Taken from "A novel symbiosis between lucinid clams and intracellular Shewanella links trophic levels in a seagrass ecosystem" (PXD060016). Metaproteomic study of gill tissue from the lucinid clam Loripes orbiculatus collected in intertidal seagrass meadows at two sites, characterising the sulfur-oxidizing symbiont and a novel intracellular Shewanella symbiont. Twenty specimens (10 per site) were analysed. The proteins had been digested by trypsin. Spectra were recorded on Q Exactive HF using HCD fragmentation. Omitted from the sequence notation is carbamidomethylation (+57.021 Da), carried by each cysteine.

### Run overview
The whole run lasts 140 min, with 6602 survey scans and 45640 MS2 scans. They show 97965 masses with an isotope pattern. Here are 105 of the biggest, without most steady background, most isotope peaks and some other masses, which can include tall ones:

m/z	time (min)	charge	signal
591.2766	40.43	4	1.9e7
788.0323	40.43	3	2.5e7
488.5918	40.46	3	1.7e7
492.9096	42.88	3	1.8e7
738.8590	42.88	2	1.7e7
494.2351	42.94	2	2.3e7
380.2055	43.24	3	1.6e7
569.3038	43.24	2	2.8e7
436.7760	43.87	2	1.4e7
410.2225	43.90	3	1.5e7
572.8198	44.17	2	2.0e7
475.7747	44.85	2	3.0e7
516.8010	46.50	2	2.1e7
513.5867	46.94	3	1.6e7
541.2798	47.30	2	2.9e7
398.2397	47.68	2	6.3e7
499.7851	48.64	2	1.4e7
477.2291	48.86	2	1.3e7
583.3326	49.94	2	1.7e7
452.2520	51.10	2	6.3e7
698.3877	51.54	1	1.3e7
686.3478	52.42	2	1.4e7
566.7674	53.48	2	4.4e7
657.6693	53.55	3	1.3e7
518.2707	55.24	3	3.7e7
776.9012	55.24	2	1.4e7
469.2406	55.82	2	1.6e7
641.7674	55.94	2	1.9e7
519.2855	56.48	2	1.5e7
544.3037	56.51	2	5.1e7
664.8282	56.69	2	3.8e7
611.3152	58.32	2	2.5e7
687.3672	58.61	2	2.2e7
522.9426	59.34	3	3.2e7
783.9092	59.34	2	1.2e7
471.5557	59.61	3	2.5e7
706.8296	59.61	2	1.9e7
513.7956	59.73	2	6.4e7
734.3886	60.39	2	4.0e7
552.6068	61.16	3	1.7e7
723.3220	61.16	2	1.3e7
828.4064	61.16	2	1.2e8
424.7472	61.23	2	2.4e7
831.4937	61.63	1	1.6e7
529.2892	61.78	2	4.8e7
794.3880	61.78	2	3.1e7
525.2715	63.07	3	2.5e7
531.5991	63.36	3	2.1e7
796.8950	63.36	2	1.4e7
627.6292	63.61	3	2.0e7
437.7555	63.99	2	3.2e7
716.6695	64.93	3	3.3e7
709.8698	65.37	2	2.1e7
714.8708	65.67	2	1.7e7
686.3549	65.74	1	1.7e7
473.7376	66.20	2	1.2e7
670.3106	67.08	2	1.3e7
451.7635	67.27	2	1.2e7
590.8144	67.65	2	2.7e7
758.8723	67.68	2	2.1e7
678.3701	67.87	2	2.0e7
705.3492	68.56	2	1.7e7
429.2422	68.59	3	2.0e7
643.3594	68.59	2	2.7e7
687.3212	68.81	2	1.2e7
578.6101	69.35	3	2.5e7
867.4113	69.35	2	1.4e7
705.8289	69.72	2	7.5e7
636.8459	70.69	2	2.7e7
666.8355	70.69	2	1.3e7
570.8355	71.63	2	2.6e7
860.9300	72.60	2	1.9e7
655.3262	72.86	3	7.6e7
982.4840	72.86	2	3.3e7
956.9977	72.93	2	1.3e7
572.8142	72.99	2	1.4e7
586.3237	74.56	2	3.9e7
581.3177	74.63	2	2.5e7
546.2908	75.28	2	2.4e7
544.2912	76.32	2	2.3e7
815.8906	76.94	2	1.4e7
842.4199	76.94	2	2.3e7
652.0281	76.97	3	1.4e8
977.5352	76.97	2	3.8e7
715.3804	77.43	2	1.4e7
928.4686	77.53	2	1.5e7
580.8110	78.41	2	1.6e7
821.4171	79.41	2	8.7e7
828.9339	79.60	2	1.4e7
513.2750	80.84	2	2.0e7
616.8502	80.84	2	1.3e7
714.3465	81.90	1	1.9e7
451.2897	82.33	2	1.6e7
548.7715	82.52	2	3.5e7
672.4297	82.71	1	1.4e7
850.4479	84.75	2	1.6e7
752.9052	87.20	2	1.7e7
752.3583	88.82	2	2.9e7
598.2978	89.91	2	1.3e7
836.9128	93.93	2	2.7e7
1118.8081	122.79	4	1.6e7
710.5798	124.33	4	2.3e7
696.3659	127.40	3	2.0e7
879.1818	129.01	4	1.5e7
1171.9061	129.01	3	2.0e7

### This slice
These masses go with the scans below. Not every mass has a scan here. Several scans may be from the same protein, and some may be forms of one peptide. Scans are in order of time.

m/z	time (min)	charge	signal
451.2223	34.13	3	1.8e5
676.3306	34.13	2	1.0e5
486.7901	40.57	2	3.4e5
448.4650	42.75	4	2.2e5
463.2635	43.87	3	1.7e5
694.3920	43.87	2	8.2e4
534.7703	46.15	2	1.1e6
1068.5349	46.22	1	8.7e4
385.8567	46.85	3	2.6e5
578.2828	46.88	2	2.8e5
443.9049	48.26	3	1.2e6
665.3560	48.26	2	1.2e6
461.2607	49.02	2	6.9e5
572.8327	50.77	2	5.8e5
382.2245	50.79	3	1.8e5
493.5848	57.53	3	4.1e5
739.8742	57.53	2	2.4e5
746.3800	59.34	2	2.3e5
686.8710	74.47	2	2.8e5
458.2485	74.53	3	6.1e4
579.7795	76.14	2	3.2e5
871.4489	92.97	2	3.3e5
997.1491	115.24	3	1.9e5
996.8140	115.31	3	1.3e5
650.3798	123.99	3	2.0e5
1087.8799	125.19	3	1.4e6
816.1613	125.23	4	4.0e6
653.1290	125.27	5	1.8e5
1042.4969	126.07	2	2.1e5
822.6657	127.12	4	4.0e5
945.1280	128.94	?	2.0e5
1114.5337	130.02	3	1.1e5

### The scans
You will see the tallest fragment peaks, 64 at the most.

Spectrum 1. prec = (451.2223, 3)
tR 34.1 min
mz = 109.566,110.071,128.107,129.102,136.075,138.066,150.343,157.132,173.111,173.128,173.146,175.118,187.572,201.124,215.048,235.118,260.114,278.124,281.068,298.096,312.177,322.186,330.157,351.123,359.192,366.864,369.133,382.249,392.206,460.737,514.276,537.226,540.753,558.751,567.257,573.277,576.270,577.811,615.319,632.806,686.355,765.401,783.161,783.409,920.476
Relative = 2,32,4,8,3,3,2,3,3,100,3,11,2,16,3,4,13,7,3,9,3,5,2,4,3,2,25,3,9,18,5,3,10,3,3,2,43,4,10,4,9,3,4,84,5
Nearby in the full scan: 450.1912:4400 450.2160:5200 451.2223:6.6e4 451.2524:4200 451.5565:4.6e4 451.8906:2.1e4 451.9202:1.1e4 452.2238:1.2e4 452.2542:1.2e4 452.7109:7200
First choice: SLACHPATTTHR
Estimated confidence: 0.99
What each peak is:
110.071 immonium H
173.128 a2
175.118 y1
201.124 b2
235.118 HP internal
298.096 CH internal
312.177 y2
369.133 ACH internal
392.206 y7^2
460.737 y8^2
514.276 y4
540.753 y9^2
576.270 y10^2
615.319 y5
632.806 y11^2
686.355 y6
765.401 y7-18
783.409 y7
920.476 y8

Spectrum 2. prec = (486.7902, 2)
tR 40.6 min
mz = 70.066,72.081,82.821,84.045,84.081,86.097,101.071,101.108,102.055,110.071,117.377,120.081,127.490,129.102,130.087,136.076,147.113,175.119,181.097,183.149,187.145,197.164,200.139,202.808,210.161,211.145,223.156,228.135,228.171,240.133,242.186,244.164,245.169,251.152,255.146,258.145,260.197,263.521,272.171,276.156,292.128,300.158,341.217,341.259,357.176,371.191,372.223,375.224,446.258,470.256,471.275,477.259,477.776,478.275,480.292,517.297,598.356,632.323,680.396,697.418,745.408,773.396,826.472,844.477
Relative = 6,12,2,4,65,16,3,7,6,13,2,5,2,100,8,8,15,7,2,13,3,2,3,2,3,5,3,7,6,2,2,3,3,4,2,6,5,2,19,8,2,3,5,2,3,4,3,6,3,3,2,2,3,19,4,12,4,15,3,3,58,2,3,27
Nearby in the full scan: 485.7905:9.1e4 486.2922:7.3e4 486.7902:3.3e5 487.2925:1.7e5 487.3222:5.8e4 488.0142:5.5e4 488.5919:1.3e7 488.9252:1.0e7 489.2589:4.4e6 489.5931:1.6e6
First choice: KVIDAAVEK
Estimated confidence: 0.99
What each peak is:
72.081 immonium V
84.045 immonium E-18
84.081 immonium K-17
86.097 immonium L/I
101.108 a1
102.055 immonium E
129.102 y1-18
130.087 y1-17
147.113 y1
210.161 b2-18
211.145 b2-17
228.171 b2
258.145 y2-18
276.156 y2
300.158 IDA internal
341.259 b3
357.176 DAAV internal
371.191 IDAA internal
375.224 y3
446.258 y4
478.275 parent-17^2
517.297 y5
598.356 b6
632.323 y6
680.396 b7-17
697.418 b7
745.408 y7
826.472 b8
844.477 y8

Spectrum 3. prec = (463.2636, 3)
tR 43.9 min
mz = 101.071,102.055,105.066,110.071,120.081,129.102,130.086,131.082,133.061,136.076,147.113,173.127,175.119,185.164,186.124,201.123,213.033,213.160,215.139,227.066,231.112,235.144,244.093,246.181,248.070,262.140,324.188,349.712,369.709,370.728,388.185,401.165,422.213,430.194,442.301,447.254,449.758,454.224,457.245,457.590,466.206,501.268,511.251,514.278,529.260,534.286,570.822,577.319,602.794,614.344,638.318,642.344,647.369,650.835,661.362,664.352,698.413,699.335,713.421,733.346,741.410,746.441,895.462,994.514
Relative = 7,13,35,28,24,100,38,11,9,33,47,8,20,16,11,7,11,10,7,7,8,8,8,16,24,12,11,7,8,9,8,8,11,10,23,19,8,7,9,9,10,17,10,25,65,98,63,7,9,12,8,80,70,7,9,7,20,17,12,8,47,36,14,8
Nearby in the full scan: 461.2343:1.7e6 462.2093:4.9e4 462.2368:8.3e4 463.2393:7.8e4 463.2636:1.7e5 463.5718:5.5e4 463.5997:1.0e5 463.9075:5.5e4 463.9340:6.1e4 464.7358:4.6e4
First choice: KGDEVIVISGKDK
Estimated confidence: 0.99
What each peak is:
102.055 immonium E
129.102 y1-18
130.086 y1-17
147.113 y1
173.127 IS-28 internal
185.164 VI-28 internal
186.124 b2
201.123 IS internal
213.160 VI internal
262.140 y2
324.188 y6^2
388.185 SGKD internal
401.165 GDEV internal
430.194 b4
447.254 y4
457.590 parent-17^3
501.268 a5
511.251 b5-18
529.260 b5
534.286 y5
642.344 b6
647.369 y6
713.421 a7
741.410 b7
746.441 y7

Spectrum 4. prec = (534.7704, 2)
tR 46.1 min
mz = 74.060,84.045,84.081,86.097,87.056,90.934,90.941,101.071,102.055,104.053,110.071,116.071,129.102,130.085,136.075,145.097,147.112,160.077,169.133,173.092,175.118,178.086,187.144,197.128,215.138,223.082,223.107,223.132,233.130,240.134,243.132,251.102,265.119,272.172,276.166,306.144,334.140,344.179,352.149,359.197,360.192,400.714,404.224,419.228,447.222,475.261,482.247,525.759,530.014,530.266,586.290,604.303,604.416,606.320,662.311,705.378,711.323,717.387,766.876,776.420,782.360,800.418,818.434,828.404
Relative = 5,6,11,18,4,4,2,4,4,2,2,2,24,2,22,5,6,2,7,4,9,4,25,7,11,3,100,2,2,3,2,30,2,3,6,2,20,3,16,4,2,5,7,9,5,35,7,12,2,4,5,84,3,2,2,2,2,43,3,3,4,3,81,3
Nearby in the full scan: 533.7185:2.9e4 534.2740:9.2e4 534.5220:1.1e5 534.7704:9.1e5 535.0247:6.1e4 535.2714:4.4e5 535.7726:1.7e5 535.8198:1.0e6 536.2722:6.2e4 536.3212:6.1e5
First choice: SYTIEAQTR
Estimated confidence: 0.99
What each peak is:
74.060 immonium T
84.045 immonium E-18
86.097 immonium L/I
101.071 immonium Q
102.055 immonium E
136.075 immonium Y
175.118 y1
187.144 TI-28 internal
197.128 TI-18 internal
215.138 TI internal
223.107 a2
243.132 IE internal
251.102 b2
265.119 YT internal
276.166 y2
334.140 b3-18
344.179 TIE internal
352.149 b3
359.197 y6^2
400.714 y7-18^2
404.224 y3
447.222 b4-18
475.261 y4
482.247 y8-18^2
525.759 parent-18^2
586.290 y5-18
604.303 y5
717.387 y6
800.418 y7-18
818.434 y7

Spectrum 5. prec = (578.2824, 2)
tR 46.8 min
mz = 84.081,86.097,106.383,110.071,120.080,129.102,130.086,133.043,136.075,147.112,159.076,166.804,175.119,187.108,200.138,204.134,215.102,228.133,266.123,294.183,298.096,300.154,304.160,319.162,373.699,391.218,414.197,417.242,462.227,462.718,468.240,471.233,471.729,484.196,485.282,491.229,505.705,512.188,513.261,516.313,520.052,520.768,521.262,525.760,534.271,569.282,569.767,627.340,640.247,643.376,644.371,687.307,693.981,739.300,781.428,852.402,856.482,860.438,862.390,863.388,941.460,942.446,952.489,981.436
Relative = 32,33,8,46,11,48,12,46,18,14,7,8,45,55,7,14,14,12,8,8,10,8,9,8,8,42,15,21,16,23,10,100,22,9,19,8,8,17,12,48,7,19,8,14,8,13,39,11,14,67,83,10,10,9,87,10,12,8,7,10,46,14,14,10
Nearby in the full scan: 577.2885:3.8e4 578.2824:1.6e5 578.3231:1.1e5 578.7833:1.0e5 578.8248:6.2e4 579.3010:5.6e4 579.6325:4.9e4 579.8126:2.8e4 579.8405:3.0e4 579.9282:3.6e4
First choice: DVCHQVLER
Estimated confidence: 0.99
What each peak is:
86.097 immonium L/I
110.071 immonium H
133.043 immonium C(cam)
175.119 y1
187.108 a2
200.138 QV-28 internal
215.102 b2
228.133 QV internal
266.123 HQ internal
298.096 CH internal
304.160 y2
391.218 y6^2
417.242 y3
462.227 y7-18^2
462.718 y7-17^2
471.233 y7^2
484.196 a4
491.229 b8^2
512.188 b4
516.313 y4
520.768 y8^2
569.282 parent-18^2
569.767 parent-17^2
627.340 y5-17
640.247 b5
644.371 y5
781.428 y6
852.402 b7
941.460 y7
981.436 b8
Apparently also in the isolation window: ADLNVPVKDGK, 2+, precursor 578.32. Ions: y1 147.112, y2 204.134, b3 300.154, y3 319.162, b4 414.197, y6 643.376, y8 856.482

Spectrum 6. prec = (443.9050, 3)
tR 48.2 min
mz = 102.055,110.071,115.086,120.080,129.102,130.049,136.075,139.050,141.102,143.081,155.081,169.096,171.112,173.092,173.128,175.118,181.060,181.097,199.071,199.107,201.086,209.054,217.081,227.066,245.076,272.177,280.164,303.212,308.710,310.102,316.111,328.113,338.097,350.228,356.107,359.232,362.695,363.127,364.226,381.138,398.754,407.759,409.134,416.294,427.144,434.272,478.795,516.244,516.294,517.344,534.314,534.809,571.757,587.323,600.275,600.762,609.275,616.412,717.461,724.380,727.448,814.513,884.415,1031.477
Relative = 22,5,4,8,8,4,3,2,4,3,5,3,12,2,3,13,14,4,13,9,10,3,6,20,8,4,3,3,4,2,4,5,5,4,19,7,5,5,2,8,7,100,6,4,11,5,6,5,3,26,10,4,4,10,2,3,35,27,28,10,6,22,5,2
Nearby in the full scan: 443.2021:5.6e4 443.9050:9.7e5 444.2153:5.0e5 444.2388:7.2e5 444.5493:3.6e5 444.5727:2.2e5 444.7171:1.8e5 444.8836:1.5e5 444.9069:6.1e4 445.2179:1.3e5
First choice: EDEAAPTVTLKR
Estimated confidence: 0.99
What each peak is:
102.055 a1
115.086 AA-28 internal
141.102 AP-28 internal
143.081 AA internal
169.096 AP internal
171.112 PT-28 internal
173.092 EA-28 internal
175.118 y1
181.097 PT-18 internal
199.107 PT internal
201.086 EA internal
217.081 a2
227.066 b2-18
245.076 b2
303.212 y2
308.710 y5^2
316.111 DEA internal
350.228 y6-18^2
356.107 b3-18
359.232 y6^2
398.754 y7-18^2
407.759 y7^2
416.294 y3
427.144 b4-18
434.272 y8-18^2
478.795 y9^2
517.344 y4
534.314 y10-18^2
534.809 y10-17^2
616.412 y5
717.461 y6
814.513 y7

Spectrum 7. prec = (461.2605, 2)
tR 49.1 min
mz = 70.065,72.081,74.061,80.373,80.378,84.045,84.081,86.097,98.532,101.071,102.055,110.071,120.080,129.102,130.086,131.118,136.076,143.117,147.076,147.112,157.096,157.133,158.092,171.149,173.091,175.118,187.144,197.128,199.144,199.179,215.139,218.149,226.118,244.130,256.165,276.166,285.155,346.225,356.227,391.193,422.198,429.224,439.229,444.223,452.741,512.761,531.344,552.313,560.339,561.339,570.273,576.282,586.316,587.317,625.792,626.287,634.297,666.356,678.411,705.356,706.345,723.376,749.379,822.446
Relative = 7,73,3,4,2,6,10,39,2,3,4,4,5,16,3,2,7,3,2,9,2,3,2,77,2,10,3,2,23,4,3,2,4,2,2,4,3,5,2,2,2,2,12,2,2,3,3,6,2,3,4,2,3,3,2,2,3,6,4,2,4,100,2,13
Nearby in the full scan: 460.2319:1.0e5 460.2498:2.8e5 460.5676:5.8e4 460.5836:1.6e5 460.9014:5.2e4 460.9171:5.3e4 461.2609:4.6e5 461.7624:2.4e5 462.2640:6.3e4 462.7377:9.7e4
First choice: VVGNIYTR
Estimated confidence: 0.99
What each peak is:
72.081 immonium V
74.061 immonium T
86.097 immonium L/I
129.102 VG-28 internal
136.076 immonium Y
157.096 VG internal
158.092 y1-17
171.149 a2
175.118 y1
199.144 b2
256.165 b3
276.166 y2
285.155 GNI internal
422.198 y3-17
439.229 y3
552.313 y4
666.356 y5
706.345 y6-17
723.376 y6
822.446 y7

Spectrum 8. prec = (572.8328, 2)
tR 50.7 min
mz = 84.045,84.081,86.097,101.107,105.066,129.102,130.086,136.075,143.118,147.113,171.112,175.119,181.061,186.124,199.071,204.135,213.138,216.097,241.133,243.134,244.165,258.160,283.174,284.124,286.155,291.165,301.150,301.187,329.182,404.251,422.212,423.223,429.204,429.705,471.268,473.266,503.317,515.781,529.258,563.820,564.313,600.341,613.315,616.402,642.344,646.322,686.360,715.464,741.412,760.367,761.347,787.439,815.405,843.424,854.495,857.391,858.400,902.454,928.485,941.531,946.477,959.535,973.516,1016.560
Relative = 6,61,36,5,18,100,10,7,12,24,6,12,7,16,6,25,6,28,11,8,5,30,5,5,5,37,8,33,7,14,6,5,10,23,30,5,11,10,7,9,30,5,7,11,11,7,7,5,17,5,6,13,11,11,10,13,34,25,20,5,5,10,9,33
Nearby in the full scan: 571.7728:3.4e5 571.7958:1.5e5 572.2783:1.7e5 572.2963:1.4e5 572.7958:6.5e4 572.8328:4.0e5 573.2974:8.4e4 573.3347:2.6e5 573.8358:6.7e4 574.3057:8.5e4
Relative to scan 3, the neutral mass is about 243.12 Da lighter. Shared peaks include that scan's b2, b5, b6, b7 and y1. Moved by the same mass: that scan's y4 to 204.135 (y2 here), y5 to 291.165 (y3 here), y6 to 404.251 (y4 here), y7 to 503.317 (y5 here).
First choice: KGDEVIVISGK
Estimated confidence: 0.99
What each peak is:
84.045 immonium E-18
84.081 immonium K-17
86.097 immonium L/I
101.107 a1
129.102 y1-18
130.086 y1-17
147.113 y1
186.124 b2
204.135 y2
284.124 b3-17
291.165 y3
301.150 b3
404.251 y4
471.268 b9^2
503.317 y5
529.258 b5
563.820 parent-18^2
564.313 parent-17^2
616.402 y6
642.344 b6
715.464 y7
741.412 b7
854.495 b8
941.531 b9
959.535 y9
1016.560 y10

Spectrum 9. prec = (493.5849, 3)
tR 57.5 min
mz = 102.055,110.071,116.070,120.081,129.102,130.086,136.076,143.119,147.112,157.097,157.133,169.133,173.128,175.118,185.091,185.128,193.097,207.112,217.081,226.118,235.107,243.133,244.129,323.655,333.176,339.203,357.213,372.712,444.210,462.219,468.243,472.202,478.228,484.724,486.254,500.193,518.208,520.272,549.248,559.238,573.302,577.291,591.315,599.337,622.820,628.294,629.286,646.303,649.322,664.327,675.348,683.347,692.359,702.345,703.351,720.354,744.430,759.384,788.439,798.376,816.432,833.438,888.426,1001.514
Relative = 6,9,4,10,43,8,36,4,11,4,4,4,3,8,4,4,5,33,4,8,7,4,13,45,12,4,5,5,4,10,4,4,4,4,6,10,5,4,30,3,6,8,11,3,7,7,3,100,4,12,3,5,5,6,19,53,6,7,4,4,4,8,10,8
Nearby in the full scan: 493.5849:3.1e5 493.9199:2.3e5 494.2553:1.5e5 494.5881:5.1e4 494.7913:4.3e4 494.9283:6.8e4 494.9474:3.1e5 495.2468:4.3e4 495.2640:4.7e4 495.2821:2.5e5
First choice: AYDKIEIPSEGEK
Estimated confidence: 0.99
What each peak is:
102.055 immonium E
129.102 y1-18
130.086 y1-17
136.076 immonium Y
147.112 y1
157.097 PS-28 internal
185.091 PS internal
207.112 a2
217.081 SE internal
235.107 b2
243.133 IE internal
244.129 DK internal
323.655 y6^2
333.176 y3
357.213 DKI internal
444.210 y4-18
462.219 y4
478.228 b4
486.254 DKIE internal
500.193 PSEGE internal
520.272 YDKI internal
549.248 y5
573.302 b5-18
591.315 b5
622.820 y11^2
628.294 y6-18
646.303 y6
692.359 a6
702.345 b6-18
720.354 b6
759.384 y7
833.438 b7
888.426 y8
1001.514 y9

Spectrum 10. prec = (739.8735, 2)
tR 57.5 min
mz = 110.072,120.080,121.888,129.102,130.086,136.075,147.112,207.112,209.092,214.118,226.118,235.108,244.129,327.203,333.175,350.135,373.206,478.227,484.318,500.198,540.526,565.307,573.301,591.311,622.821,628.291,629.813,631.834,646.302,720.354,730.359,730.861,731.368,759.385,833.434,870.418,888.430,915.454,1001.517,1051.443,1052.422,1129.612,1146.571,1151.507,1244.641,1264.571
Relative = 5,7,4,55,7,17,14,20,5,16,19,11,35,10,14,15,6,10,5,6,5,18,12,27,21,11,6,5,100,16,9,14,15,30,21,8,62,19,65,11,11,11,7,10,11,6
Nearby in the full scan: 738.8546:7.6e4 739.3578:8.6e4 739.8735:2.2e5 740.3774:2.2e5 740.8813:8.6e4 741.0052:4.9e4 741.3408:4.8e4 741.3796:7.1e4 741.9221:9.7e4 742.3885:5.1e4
The same neutral mass as scan 9, in a different charge state and at about the same time. Recurring here: scan 9's b7, y1, y3, y6, y7, y8, y9 and y11^2.
First choice: AYDKIEIPSEGEK
Estimated confidence: 0.99
What each peak is:
129.102 y1-18
130.086 y1-17
136.075 immonium Y
147.112 y1
207.112 a2
235.108 b2
244.129 DK internal
333.175 y3
350.135 b3
478.227 b4
500.198 PSEGE internal
565.307 y10^2
573.301 b5-18
591.311 b5
622.821 y11^2
628.291 y6-18
646.302 y6
720.354 b6
730.861 parent-18^2
731.368 parent-17^2
759.385 y7
833.434 b7
870.418 y8-18
888.430 y8
1001.517 y9
1129.612 y10
1146.571 b10
1244.641 y11

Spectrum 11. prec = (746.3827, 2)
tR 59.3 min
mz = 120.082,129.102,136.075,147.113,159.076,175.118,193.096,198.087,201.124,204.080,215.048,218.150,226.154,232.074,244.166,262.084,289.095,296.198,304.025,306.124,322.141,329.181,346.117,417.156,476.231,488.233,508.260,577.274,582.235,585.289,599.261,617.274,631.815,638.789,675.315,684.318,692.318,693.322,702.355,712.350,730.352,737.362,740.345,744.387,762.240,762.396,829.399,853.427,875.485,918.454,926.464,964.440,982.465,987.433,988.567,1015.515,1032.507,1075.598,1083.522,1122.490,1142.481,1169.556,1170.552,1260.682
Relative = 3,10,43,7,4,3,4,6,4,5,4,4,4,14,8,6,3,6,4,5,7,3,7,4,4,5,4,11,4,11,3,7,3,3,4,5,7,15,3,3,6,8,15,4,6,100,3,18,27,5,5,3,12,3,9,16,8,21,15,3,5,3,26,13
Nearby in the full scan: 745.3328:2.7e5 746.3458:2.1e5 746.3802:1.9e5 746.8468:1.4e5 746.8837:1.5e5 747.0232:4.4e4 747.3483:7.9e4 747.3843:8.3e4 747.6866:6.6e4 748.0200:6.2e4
First choice: ACGQSLIPTTTGSAK
Estimated confidence: 0.90
What each peak is:
129.102 y1-18
147.113 y1
159.076 TG internal
201.124 y2-17
204.080 a2
218.150 y2
232.074 b2
289.095 b3
329.181 QSL internal
346.117 CGQ internal
417.156 b4
599.261 b6-18
617.274 b6
702.355 y14-17^2
712.350 b7-18
730.352 b7
737.362 parent-18^2
744.387 y8-18
762.396 y8
875.485 y9
988.567 y10
1075.598 y11
1169.556 b12-18
1170.552 b12-17
1260.682 y13

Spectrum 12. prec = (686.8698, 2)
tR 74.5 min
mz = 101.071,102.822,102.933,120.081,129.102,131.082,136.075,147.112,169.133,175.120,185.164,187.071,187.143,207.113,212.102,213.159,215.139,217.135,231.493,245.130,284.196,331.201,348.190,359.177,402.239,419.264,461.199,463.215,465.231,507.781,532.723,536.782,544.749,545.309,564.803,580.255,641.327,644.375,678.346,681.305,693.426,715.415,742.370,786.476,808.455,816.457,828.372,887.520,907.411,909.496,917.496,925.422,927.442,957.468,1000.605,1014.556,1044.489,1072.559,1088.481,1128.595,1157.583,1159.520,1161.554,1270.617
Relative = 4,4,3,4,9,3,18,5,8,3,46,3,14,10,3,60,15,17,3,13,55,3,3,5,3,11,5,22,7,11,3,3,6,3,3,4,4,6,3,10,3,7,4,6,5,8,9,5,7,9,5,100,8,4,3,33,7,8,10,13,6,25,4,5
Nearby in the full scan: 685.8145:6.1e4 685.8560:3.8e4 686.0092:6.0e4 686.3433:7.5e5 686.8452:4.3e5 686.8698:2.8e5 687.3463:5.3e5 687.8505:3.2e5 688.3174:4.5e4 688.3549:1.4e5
First choice: IMNPTTAVLEQR
Estimated confidence: 0.99
What each peak is:
101.071 immonium Q
175.120 y1
217.135 a2
245.130 b2
359.177 b3
507.781 y9^2
545.309 y4
564.803 y10^2
644.375 y5
678.346 parent-17^2
715.415 y6
816.457 y7
917.496 y8
1014.556 y9
1128.595 y10
Apparently also in the isolation window: VLAYPFTDSSSGK, 2+, precursor 686.34. Ions: y1 147.112, b2 213.159, b3 284.196, y5 465.231, y6 580.255, y7 681.305, y8 828.372, y9 925.422, y10 1088.481, y11 1159.520

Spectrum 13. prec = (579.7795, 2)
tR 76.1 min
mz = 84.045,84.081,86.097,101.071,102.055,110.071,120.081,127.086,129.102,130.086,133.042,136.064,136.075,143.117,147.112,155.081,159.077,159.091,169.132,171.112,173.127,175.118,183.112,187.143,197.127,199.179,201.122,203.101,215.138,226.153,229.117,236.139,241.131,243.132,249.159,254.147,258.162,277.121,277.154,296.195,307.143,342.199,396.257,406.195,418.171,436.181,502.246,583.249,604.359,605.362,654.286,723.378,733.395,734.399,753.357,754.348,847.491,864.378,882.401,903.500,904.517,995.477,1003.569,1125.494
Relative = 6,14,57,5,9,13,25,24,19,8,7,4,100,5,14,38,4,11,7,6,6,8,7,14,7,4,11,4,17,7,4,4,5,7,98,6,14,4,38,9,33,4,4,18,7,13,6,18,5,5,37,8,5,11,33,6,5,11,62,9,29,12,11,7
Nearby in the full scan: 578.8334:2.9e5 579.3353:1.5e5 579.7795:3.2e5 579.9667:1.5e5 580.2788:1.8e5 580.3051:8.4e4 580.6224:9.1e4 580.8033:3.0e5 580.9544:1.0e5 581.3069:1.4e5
First choice: no peptide assigned

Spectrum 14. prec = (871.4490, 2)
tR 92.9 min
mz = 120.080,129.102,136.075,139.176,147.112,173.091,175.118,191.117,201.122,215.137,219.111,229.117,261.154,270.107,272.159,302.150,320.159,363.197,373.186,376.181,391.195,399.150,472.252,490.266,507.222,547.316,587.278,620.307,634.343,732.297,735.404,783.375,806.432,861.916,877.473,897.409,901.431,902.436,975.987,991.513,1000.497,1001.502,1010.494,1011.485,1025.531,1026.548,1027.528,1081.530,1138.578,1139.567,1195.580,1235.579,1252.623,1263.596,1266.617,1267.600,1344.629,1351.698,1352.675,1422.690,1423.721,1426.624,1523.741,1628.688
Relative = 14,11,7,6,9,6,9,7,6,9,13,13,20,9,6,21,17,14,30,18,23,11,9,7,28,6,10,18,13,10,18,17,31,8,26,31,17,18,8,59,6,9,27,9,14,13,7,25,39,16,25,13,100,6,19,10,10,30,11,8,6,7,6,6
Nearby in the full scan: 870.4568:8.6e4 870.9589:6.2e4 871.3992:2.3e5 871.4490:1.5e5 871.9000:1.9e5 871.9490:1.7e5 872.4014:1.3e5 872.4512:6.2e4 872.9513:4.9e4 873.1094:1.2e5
First choice: AFTAVNFNAATSALTSR
Estimated confidence: 0.99
What each peak is:
120.080 immonium F
173.091 TA internal
175.118 y1
191.117 a2
215.137 LT internal
219.111 b2
272.159 TAV internal
302.150 b3-18
320.159 b3
363.197 y3
373.186 b4-18
391.195 b4
472.252 b5-18
490.266 b5
547.316 y5
587.278 b6-17
634.343 y6
735.404 y7
806.432 y8
877.473 y9
991.513 y10
1138.578 y11
1195.580 b12
1252.623 y12
1266.617 b13
1351.698 y13

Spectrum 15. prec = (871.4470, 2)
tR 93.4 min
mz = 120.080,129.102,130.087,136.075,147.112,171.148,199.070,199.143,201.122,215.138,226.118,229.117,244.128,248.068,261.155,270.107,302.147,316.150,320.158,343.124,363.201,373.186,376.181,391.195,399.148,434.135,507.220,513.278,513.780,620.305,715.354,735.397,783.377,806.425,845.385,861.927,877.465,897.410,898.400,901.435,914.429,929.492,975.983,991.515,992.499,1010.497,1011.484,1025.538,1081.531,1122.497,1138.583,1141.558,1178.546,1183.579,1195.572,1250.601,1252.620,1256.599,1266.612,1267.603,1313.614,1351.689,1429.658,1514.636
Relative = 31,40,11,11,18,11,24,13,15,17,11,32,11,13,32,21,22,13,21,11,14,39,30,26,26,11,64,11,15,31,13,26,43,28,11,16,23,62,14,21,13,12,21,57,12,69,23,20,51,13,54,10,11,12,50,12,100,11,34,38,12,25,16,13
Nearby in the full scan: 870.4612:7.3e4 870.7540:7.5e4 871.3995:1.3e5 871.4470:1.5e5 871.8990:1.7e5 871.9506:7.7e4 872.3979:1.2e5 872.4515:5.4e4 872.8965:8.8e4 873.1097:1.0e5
The same precursor as scan 14 and at about the same time. Recurring here: scan 14's y3, y7, y8, y9, y10, y11, y12 and y13.
First choice: AFTAVNFNAATSALTSR
Estimated confidence: 0.99
What each peak is:
120.080 immonium F
226.118 AAT-18 internal
244.128 AAT internal
302.147 b3-18
320.158 b3
363.201 y3
373.186 b4-18
391.195 b4
735.397 y7
806.425 y8
877.465 y9
991.515 y10
1138.583 y11
1178.546 b12-17
1195.572 b12
1252.620 y12
1266.612 b13
1351.689 y13

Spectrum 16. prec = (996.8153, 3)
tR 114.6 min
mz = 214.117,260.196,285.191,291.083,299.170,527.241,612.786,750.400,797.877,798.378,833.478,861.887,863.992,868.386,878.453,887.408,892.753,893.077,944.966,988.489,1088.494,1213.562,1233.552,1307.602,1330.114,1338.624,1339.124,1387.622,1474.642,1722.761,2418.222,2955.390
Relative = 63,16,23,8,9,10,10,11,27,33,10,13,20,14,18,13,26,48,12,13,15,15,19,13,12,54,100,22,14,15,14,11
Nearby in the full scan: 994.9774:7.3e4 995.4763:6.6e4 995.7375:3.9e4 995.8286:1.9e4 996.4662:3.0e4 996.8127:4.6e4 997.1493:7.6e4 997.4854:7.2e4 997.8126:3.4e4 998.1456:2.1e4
First choice: AAAVPIYQTTSYTFDDTQHGADLFDLK
Estimated confidence: 0.90
What each peak is:
214.117 b3
260.196 y2
750.400 y6
878.453 y8
1233.552 y21^2
1307.602 b24^2
1330.114 y23-17^2
1338.624 y23^2
1339.124 y23^2 13C

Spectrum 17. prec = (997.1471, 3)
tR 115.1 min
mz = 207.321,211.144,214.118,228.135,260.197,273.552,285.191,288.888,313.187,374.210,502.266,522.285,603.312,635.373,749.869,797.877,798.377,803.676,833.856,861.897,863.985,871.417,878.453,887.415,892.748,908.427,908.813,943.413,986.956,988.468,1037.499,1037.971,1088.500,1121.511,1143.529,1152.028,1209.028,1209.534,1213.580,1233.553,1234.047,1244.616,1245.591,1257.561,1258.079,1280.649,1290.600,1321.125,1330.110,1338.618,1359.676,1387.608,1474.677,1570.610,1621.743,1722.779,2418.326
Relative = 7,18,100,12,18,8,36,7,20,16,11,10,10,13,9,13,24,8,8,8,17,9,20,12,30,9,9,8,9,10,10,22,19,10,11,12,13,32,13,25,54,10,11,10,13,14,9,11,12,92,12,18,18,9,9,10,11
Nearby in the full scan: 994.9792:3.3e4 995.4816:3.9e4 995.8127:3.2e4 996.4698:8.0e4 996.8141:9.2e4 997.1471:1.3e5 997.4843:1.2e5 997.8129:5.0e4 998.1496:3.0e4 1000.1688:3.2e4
First choice: AAAVPIYQTTSYTFDDTQHGADLFDLK isolated at M+1
Estimated confidence: 0.99
What each peak is:
211.144 PI internal
214.118 b3
260.197 y2
285.191 a4
313.187 b4
502.266 PIYQ internal
522.285 y4
603.312 PIYQT internal
635.373 y5
861.897 y15^2
878.453 y8
986.956 y17^2
1143.529 y20-17^2
1152.028 y20^2
1233.553 y21^2
1234.047 y21^2 13C
1244.616 y11
1330.110 y23-17^2
1338.618 y23^2
1474.677 y13
1621.743 y14
1722.779 y15

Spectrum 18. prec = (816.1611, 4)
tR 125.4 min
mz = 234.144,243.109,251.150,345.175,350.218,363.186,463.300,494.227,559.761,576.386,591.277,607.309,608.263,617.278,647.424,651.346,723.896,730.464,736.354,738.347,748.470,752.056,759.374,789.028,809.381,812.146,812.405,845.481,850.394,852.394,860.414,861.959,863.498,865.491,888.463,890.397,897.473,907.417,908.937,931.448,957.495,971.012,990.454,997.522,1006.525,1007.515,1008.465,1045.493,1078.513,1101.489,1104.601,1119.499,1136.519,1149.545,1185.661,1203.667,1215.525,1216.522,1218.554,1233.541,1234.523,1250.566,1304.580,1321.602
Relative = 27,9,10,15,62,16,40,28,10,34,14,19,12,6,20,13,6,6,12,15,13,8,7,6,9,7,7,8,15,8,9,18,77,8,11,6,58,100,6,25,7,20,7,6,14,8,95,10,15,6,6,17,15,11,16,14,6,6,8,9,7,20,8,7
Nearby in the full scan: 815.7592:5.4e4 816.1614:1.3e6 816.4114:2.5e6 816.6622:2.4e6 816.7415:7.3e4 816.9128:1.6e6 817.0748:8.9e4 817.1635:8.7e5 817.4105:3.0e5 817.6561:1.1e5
First choice: VLHIIATDPGSVKDFEAFANQTGNELMESK
Estimated confidence: 0.99
What each peak is:
234.144 y2
243.109 NQ internal
251.150 LH internal
345.175 y3-18
350.218 b3
363.186 y3
463.300 b4
494.227 y4
559.761 y10-18^2
576.386 b5
607.309 y5
617.278 y11-17^2
647.424 b6
723.896 b14^2
730.464 b7-18
736.354 y6
748.470 b7
752.056 b21^3
845.481 b8-18
850.394 y7
861.959 b16^2
863.498 b8
888.463 b17-18^2
890.397 y8-17
897.473 b17^2
907.417 y8
971.012 b18^2
990.454 y9-18
997.522 b19-18^2
1006.525 b19^2
1008.465 y9
1104.601 b11
1119.499 y10-17
1136.519 y10
1185.661 b12-18
1203.667 b12
1233.541 y11-17
1250.566 y11
1304.580 y12-17
1321.602 y12

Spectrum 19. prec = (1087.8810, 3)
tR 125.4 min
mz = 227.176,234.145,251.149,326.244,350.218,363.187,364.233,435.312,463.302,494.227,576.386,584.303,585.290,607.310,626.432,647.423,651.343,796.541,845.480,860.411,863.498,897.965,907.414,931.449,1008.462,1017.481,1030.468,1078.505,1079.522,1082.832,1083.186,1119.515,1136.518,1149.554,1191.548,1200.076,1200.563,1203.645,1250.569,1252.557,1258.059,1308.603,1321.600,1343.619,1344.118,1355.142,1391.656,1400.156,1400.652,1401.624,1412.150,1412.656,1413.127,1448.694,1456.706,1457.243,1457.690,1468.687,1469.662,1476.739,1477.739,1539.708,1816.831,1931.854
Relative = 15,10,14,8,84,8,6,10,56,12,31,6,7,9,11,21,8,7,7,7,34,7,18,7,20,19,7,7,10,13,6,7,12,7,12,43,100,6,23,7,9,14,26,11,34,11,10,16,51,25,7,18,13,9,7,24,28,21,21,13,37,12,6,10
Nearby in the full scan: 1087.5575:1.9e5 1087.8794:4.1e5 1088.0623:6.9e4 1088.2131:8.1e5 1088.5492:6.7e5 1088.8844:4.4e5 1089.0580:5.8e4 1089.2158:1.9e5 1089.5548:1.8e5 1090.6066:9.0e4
The same neutral mass as scan 18, in a different charge state and at about the same time. Shared peaks include scan 18's y3, y4, y5, y8, y9, y10, y11 and y12.
First choice: VLHIIATDPGSVKDFEAFANQTGNELMESK
Estimated confidence: 0.99
What each peak is:
227.176 II internal
234.145 y2
251.149 LH internal
350.218 b3
363.187 y3
364.233 LHI internal
463.302 b4
494.227 y4
576.386 b5
584.303 PGSVKD internal
607.310 y5
647.423 b6
845.480 b8-18
863.498 b8
907.414 y8
1008.462 y9
1079.522 y19^2
1136.518 y10
1191.548 y22-17^2
1200.076 y22^2
1250.569 y11
1321.600 y12
1343.619 y25^2
1391.656 y26-17^2
1400.156 y26^2
1400.652 y26^2 13C
1456.706 y27^2
1468.687 y13
1539.708 y14

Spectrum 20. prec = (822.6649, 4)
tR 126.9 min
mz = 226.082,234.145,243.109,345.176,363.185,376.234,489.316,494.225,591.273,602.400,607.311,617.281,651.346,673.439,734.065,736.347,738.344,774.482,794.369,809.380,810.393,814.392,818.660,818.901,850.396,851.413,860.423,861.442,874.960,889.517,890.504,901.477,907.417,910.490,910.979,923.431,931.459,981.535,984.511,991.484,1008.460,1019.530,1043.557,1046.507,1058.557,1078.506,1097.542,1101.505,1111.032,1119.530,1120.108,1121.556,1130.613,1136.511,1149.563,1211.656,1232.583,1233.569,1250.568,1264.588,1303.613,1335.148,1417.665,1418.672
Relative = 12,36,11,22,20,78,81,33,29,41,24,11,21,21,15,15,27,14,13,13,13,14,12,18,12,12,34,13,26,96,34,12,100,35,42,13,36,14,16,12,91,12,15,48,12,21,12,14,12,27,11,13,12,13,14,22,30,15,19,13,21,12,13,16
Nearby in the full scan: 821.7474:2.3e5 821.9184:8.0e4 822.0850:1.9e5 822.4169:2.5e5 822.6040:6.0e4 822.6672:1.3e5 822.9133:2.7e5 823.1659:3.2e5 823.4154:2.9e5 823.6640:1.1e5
Compared with scan 19, this peptide measures about 26.01 Da heavier. Recurring here: that scan's y2, y3, y4, y5, y8, y9, y10 and y11. Moved by the same mass: scan 19's b3 to 376.234, b4 to 489.316, b5 to 602.400, b6 to 673.439, b8 to 889.517.
First choice: [+26.0157]-VLHIIATDPGSVKDFEAFANQTGNELMESK
Estimated confidence: 0.90
What each peak is:
234.145 y2
243.109 NQ internal
345.176 y3-18
363.185 y3
376.234 b3
489.316 b4
494.225 y4
602.400 b5
607.311 y5
617.281 y11-17^2
673.439 b6
736.347 y6
774.482 b7
850.396 y7
874.960 b16^2
889.517 b8
901.477 b17-18^2
907.417 y8
910.490 b17^2
1008.460 y9
1019.530 b19^2
1130.613 b11
1136.511 y10
1211.656 b12-18
1250.568 y11

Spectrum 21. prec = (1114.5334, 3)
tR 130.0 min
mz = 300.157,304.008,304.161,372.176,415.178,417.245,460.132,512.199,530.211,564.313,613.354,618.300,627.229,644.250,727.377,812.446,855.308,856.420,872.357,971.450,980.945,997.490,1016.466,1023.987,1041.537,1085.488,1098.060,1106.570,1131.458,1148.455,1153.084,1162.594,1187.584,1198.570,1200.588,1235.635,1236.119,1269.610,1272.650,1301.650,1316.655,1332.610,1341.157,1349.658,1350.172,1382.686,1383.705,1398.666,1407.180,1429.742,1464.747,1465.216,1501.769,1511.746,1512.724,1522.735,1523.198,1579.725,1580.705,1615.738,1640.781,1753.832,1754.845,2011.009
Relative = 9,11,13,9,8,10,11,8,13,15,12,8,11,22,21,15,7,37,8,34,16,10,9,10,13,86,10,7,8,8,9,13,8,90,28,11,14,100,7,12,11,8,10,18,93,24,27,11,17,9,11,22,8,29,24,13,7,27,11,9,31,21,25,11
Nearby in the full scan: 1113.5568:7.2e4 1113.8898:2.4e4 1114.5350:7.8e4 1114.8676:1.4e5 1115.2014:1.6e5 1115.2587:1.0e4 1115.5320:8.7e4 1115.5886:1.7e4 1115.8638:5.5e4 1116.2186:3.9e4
First choice: LADDDNPMFELAQKLEEIALNDEYFIER
Estimated confidence: 0.99
What each peak is:
300.157 b3
304.161 y2
372.176 LEE internal
415.178 b4
417.245 y3
460.132 DDDN internal
512.199 b5-18
530.211 b5
564.313 y4
627.229 b6-17
644.250 b6
727.377 y5
855.308 b8-17
856.420 y6
872.357 b8
971.450 y7
1085.488 y8
1148.455 b10
1153.084 y19-18^2
1198.570 y9
1235.635 y20^2
1269.610 y10
1341.157 y22-17^2
1349.658 y22^2
1382.686 y11
1511.746 y12
1512.724 y25-18^2
1640.781 y13

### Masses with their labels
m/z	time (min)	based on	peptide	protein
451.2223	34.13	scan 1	SLACHPATTTHR	Aminotransferase class I/II-fold pyridoxal phosphate-dependent enzyme (A0A9E4NPY0)
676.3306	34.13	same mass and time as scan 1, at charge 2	SLACHPATTTHR	Aminotransferase class I/II-fold pyridoxal phosphate-dependent enzyme (A0A9E4NPY0)
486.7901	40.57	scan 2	KVIDAAVEK	isocitrate dehydrogenase (NADP(+)) (A0A9E4N3K8)
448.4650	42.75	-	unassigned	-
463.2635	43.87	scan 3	KGDEVIVISGKDK	rplX
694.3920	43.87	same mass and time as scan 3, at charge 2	KGDEVIVISGKDK	rplX
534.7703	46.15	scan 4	SYTIEAQTR	-
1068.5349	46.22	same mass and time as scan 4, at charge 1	SYTIEAQTR	-
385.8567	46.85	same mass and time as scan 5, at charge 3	DVCHQVLER	gltA
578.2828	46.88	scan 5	DVCHQVLER	gltA
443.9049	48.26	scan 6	EDEAAPTVTLKR	Heme-binding protein (A0A9E4P7F9)
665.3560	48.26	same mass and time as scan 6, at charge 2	EDEAAPTVTLKR	Heme-binding protein (A0A9E4P7F9)
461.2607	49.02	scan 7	VVGNIYTR	Aminotransferase class I/II-fold pyridoxal phosphate-dependent enzyme (A0A9E4NPY0)
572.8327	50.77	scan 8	KGDEVIVISGK	rplX
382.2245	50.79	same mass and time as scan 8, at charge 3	KGDEVIVISGK	rplX
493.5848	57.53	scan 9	AYDKIEIPSEGEK	isocitrate dehydrogenase (NADP(+)) (A0A9E4N3K8)
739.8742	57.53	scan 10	AYDKIEIPSEGEK	isocitrate dehydrogenase (NADP(+)) (A0A9E4N3K8)
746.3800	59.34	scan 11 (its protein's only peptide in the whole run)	ACGQSLIPTTTGSAK	Glyceraldehyde-3-phosphate dehydrogenase (A0A944MCC1) (rests on one peptide)
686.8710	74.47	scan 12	IMNPTTAVLEQR	Aminotransferase class I/II-fold pyridoxal phosphate-dependent enzyme (A0A9E4NPY0)
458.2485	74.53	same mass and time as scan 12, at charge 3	IMNPTTAVLEQR	Aminotransferase class I/II-fold pyridoxal phosphate-dependent enzyme (A0A9E4NPY0)
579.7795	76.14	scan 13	unassigned	-
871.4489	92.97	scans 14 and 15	AFTAVNFNAATSALTSR	Heme-binding protein (A0A9E4P7F9)
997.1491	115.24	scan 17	AAAVPIYQTTSYTFDDTQHGADLFDLK isolated at M+1	Aminotransferase class I/II-fold pyridoxal phosphate-dependent enzyme (A0A9E4NPY0)
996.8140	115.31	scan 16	AAAVPIYQTTSYTFDDTQHGADLFDLK	Aminotransferase class I/II-fold pyridoxal phosphate-dependent enzyme (A0A9E4NPY0)
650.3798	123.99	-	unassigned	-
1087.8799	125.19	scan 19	VLHIIATDPGSVKDFEAFANQTGNELMESK	Sulfurtransferase TusA family protein (A0A944QV83)
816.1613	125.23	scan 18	VLHIIATDPGSVKDFEAFANQTGNELMESK	Sulfurtransferase TusA family protein (A0A944QV83)
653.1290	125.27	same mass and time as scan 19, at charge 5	VLHIIATDPGSVKDFEAFANQTGNELMESK	Sulfurtransferase TusA family protein (A0A944QV83)
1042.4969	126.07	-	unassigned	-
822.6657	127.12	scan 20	[+26.0157]-VLHIIATDPGSVKDFEAFANQTGNELMESK	Sulfurtransferase TusA family protein (A0A944QV83)
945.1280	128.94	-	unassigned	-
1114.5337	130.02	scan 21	LADDDNPMFELAQKLEEIALNDEYFIER	gltA

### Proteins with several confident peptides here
- Scans 1, 7, 12, 16 and 17: 4 peptides of Aminotransferase class I/II-fold pyridoxal phosphate-dependent enzyme (JAY77_20945, A0A9E4NPY0, Candidatus Thiodiazotropha). These scans cover residues 20-66 and 372-383 of its 425 residues.
- Scans 2, 9 and 10: 2 peptides of isocitrate dehydrogenase (NADP(+)) (JAZ07_11180, A0A9E4N3K8, Candidatus Thiodiazotropha). These scans cover residues 2-14 and 49-57 of its 177 residues.
- Scans 3 and 8: 2 peptides of Large ribosomal subunit protein uL24 (rplX, A0A9E4U1U4, Candidatus Thiodiazotropha). These scans cover residues 7-19 of its 106 residues.
- Scans 5 and 21: 2 peptides of citrate synthase (unknown stereospecificity) (gltA, A0A9E4N7P6, Candidatus Thiodiazotropha). These scans cover residues 6-42 of its 114 residues.
- Scans 6, 14 and 15: 2 peptides of Heme-binding protein (JAZ07_18290, A0A9E4P7F9, Candidatus Thiodiazotropha). These scans cover residues 23-34 and 90-106 of its 166 residues.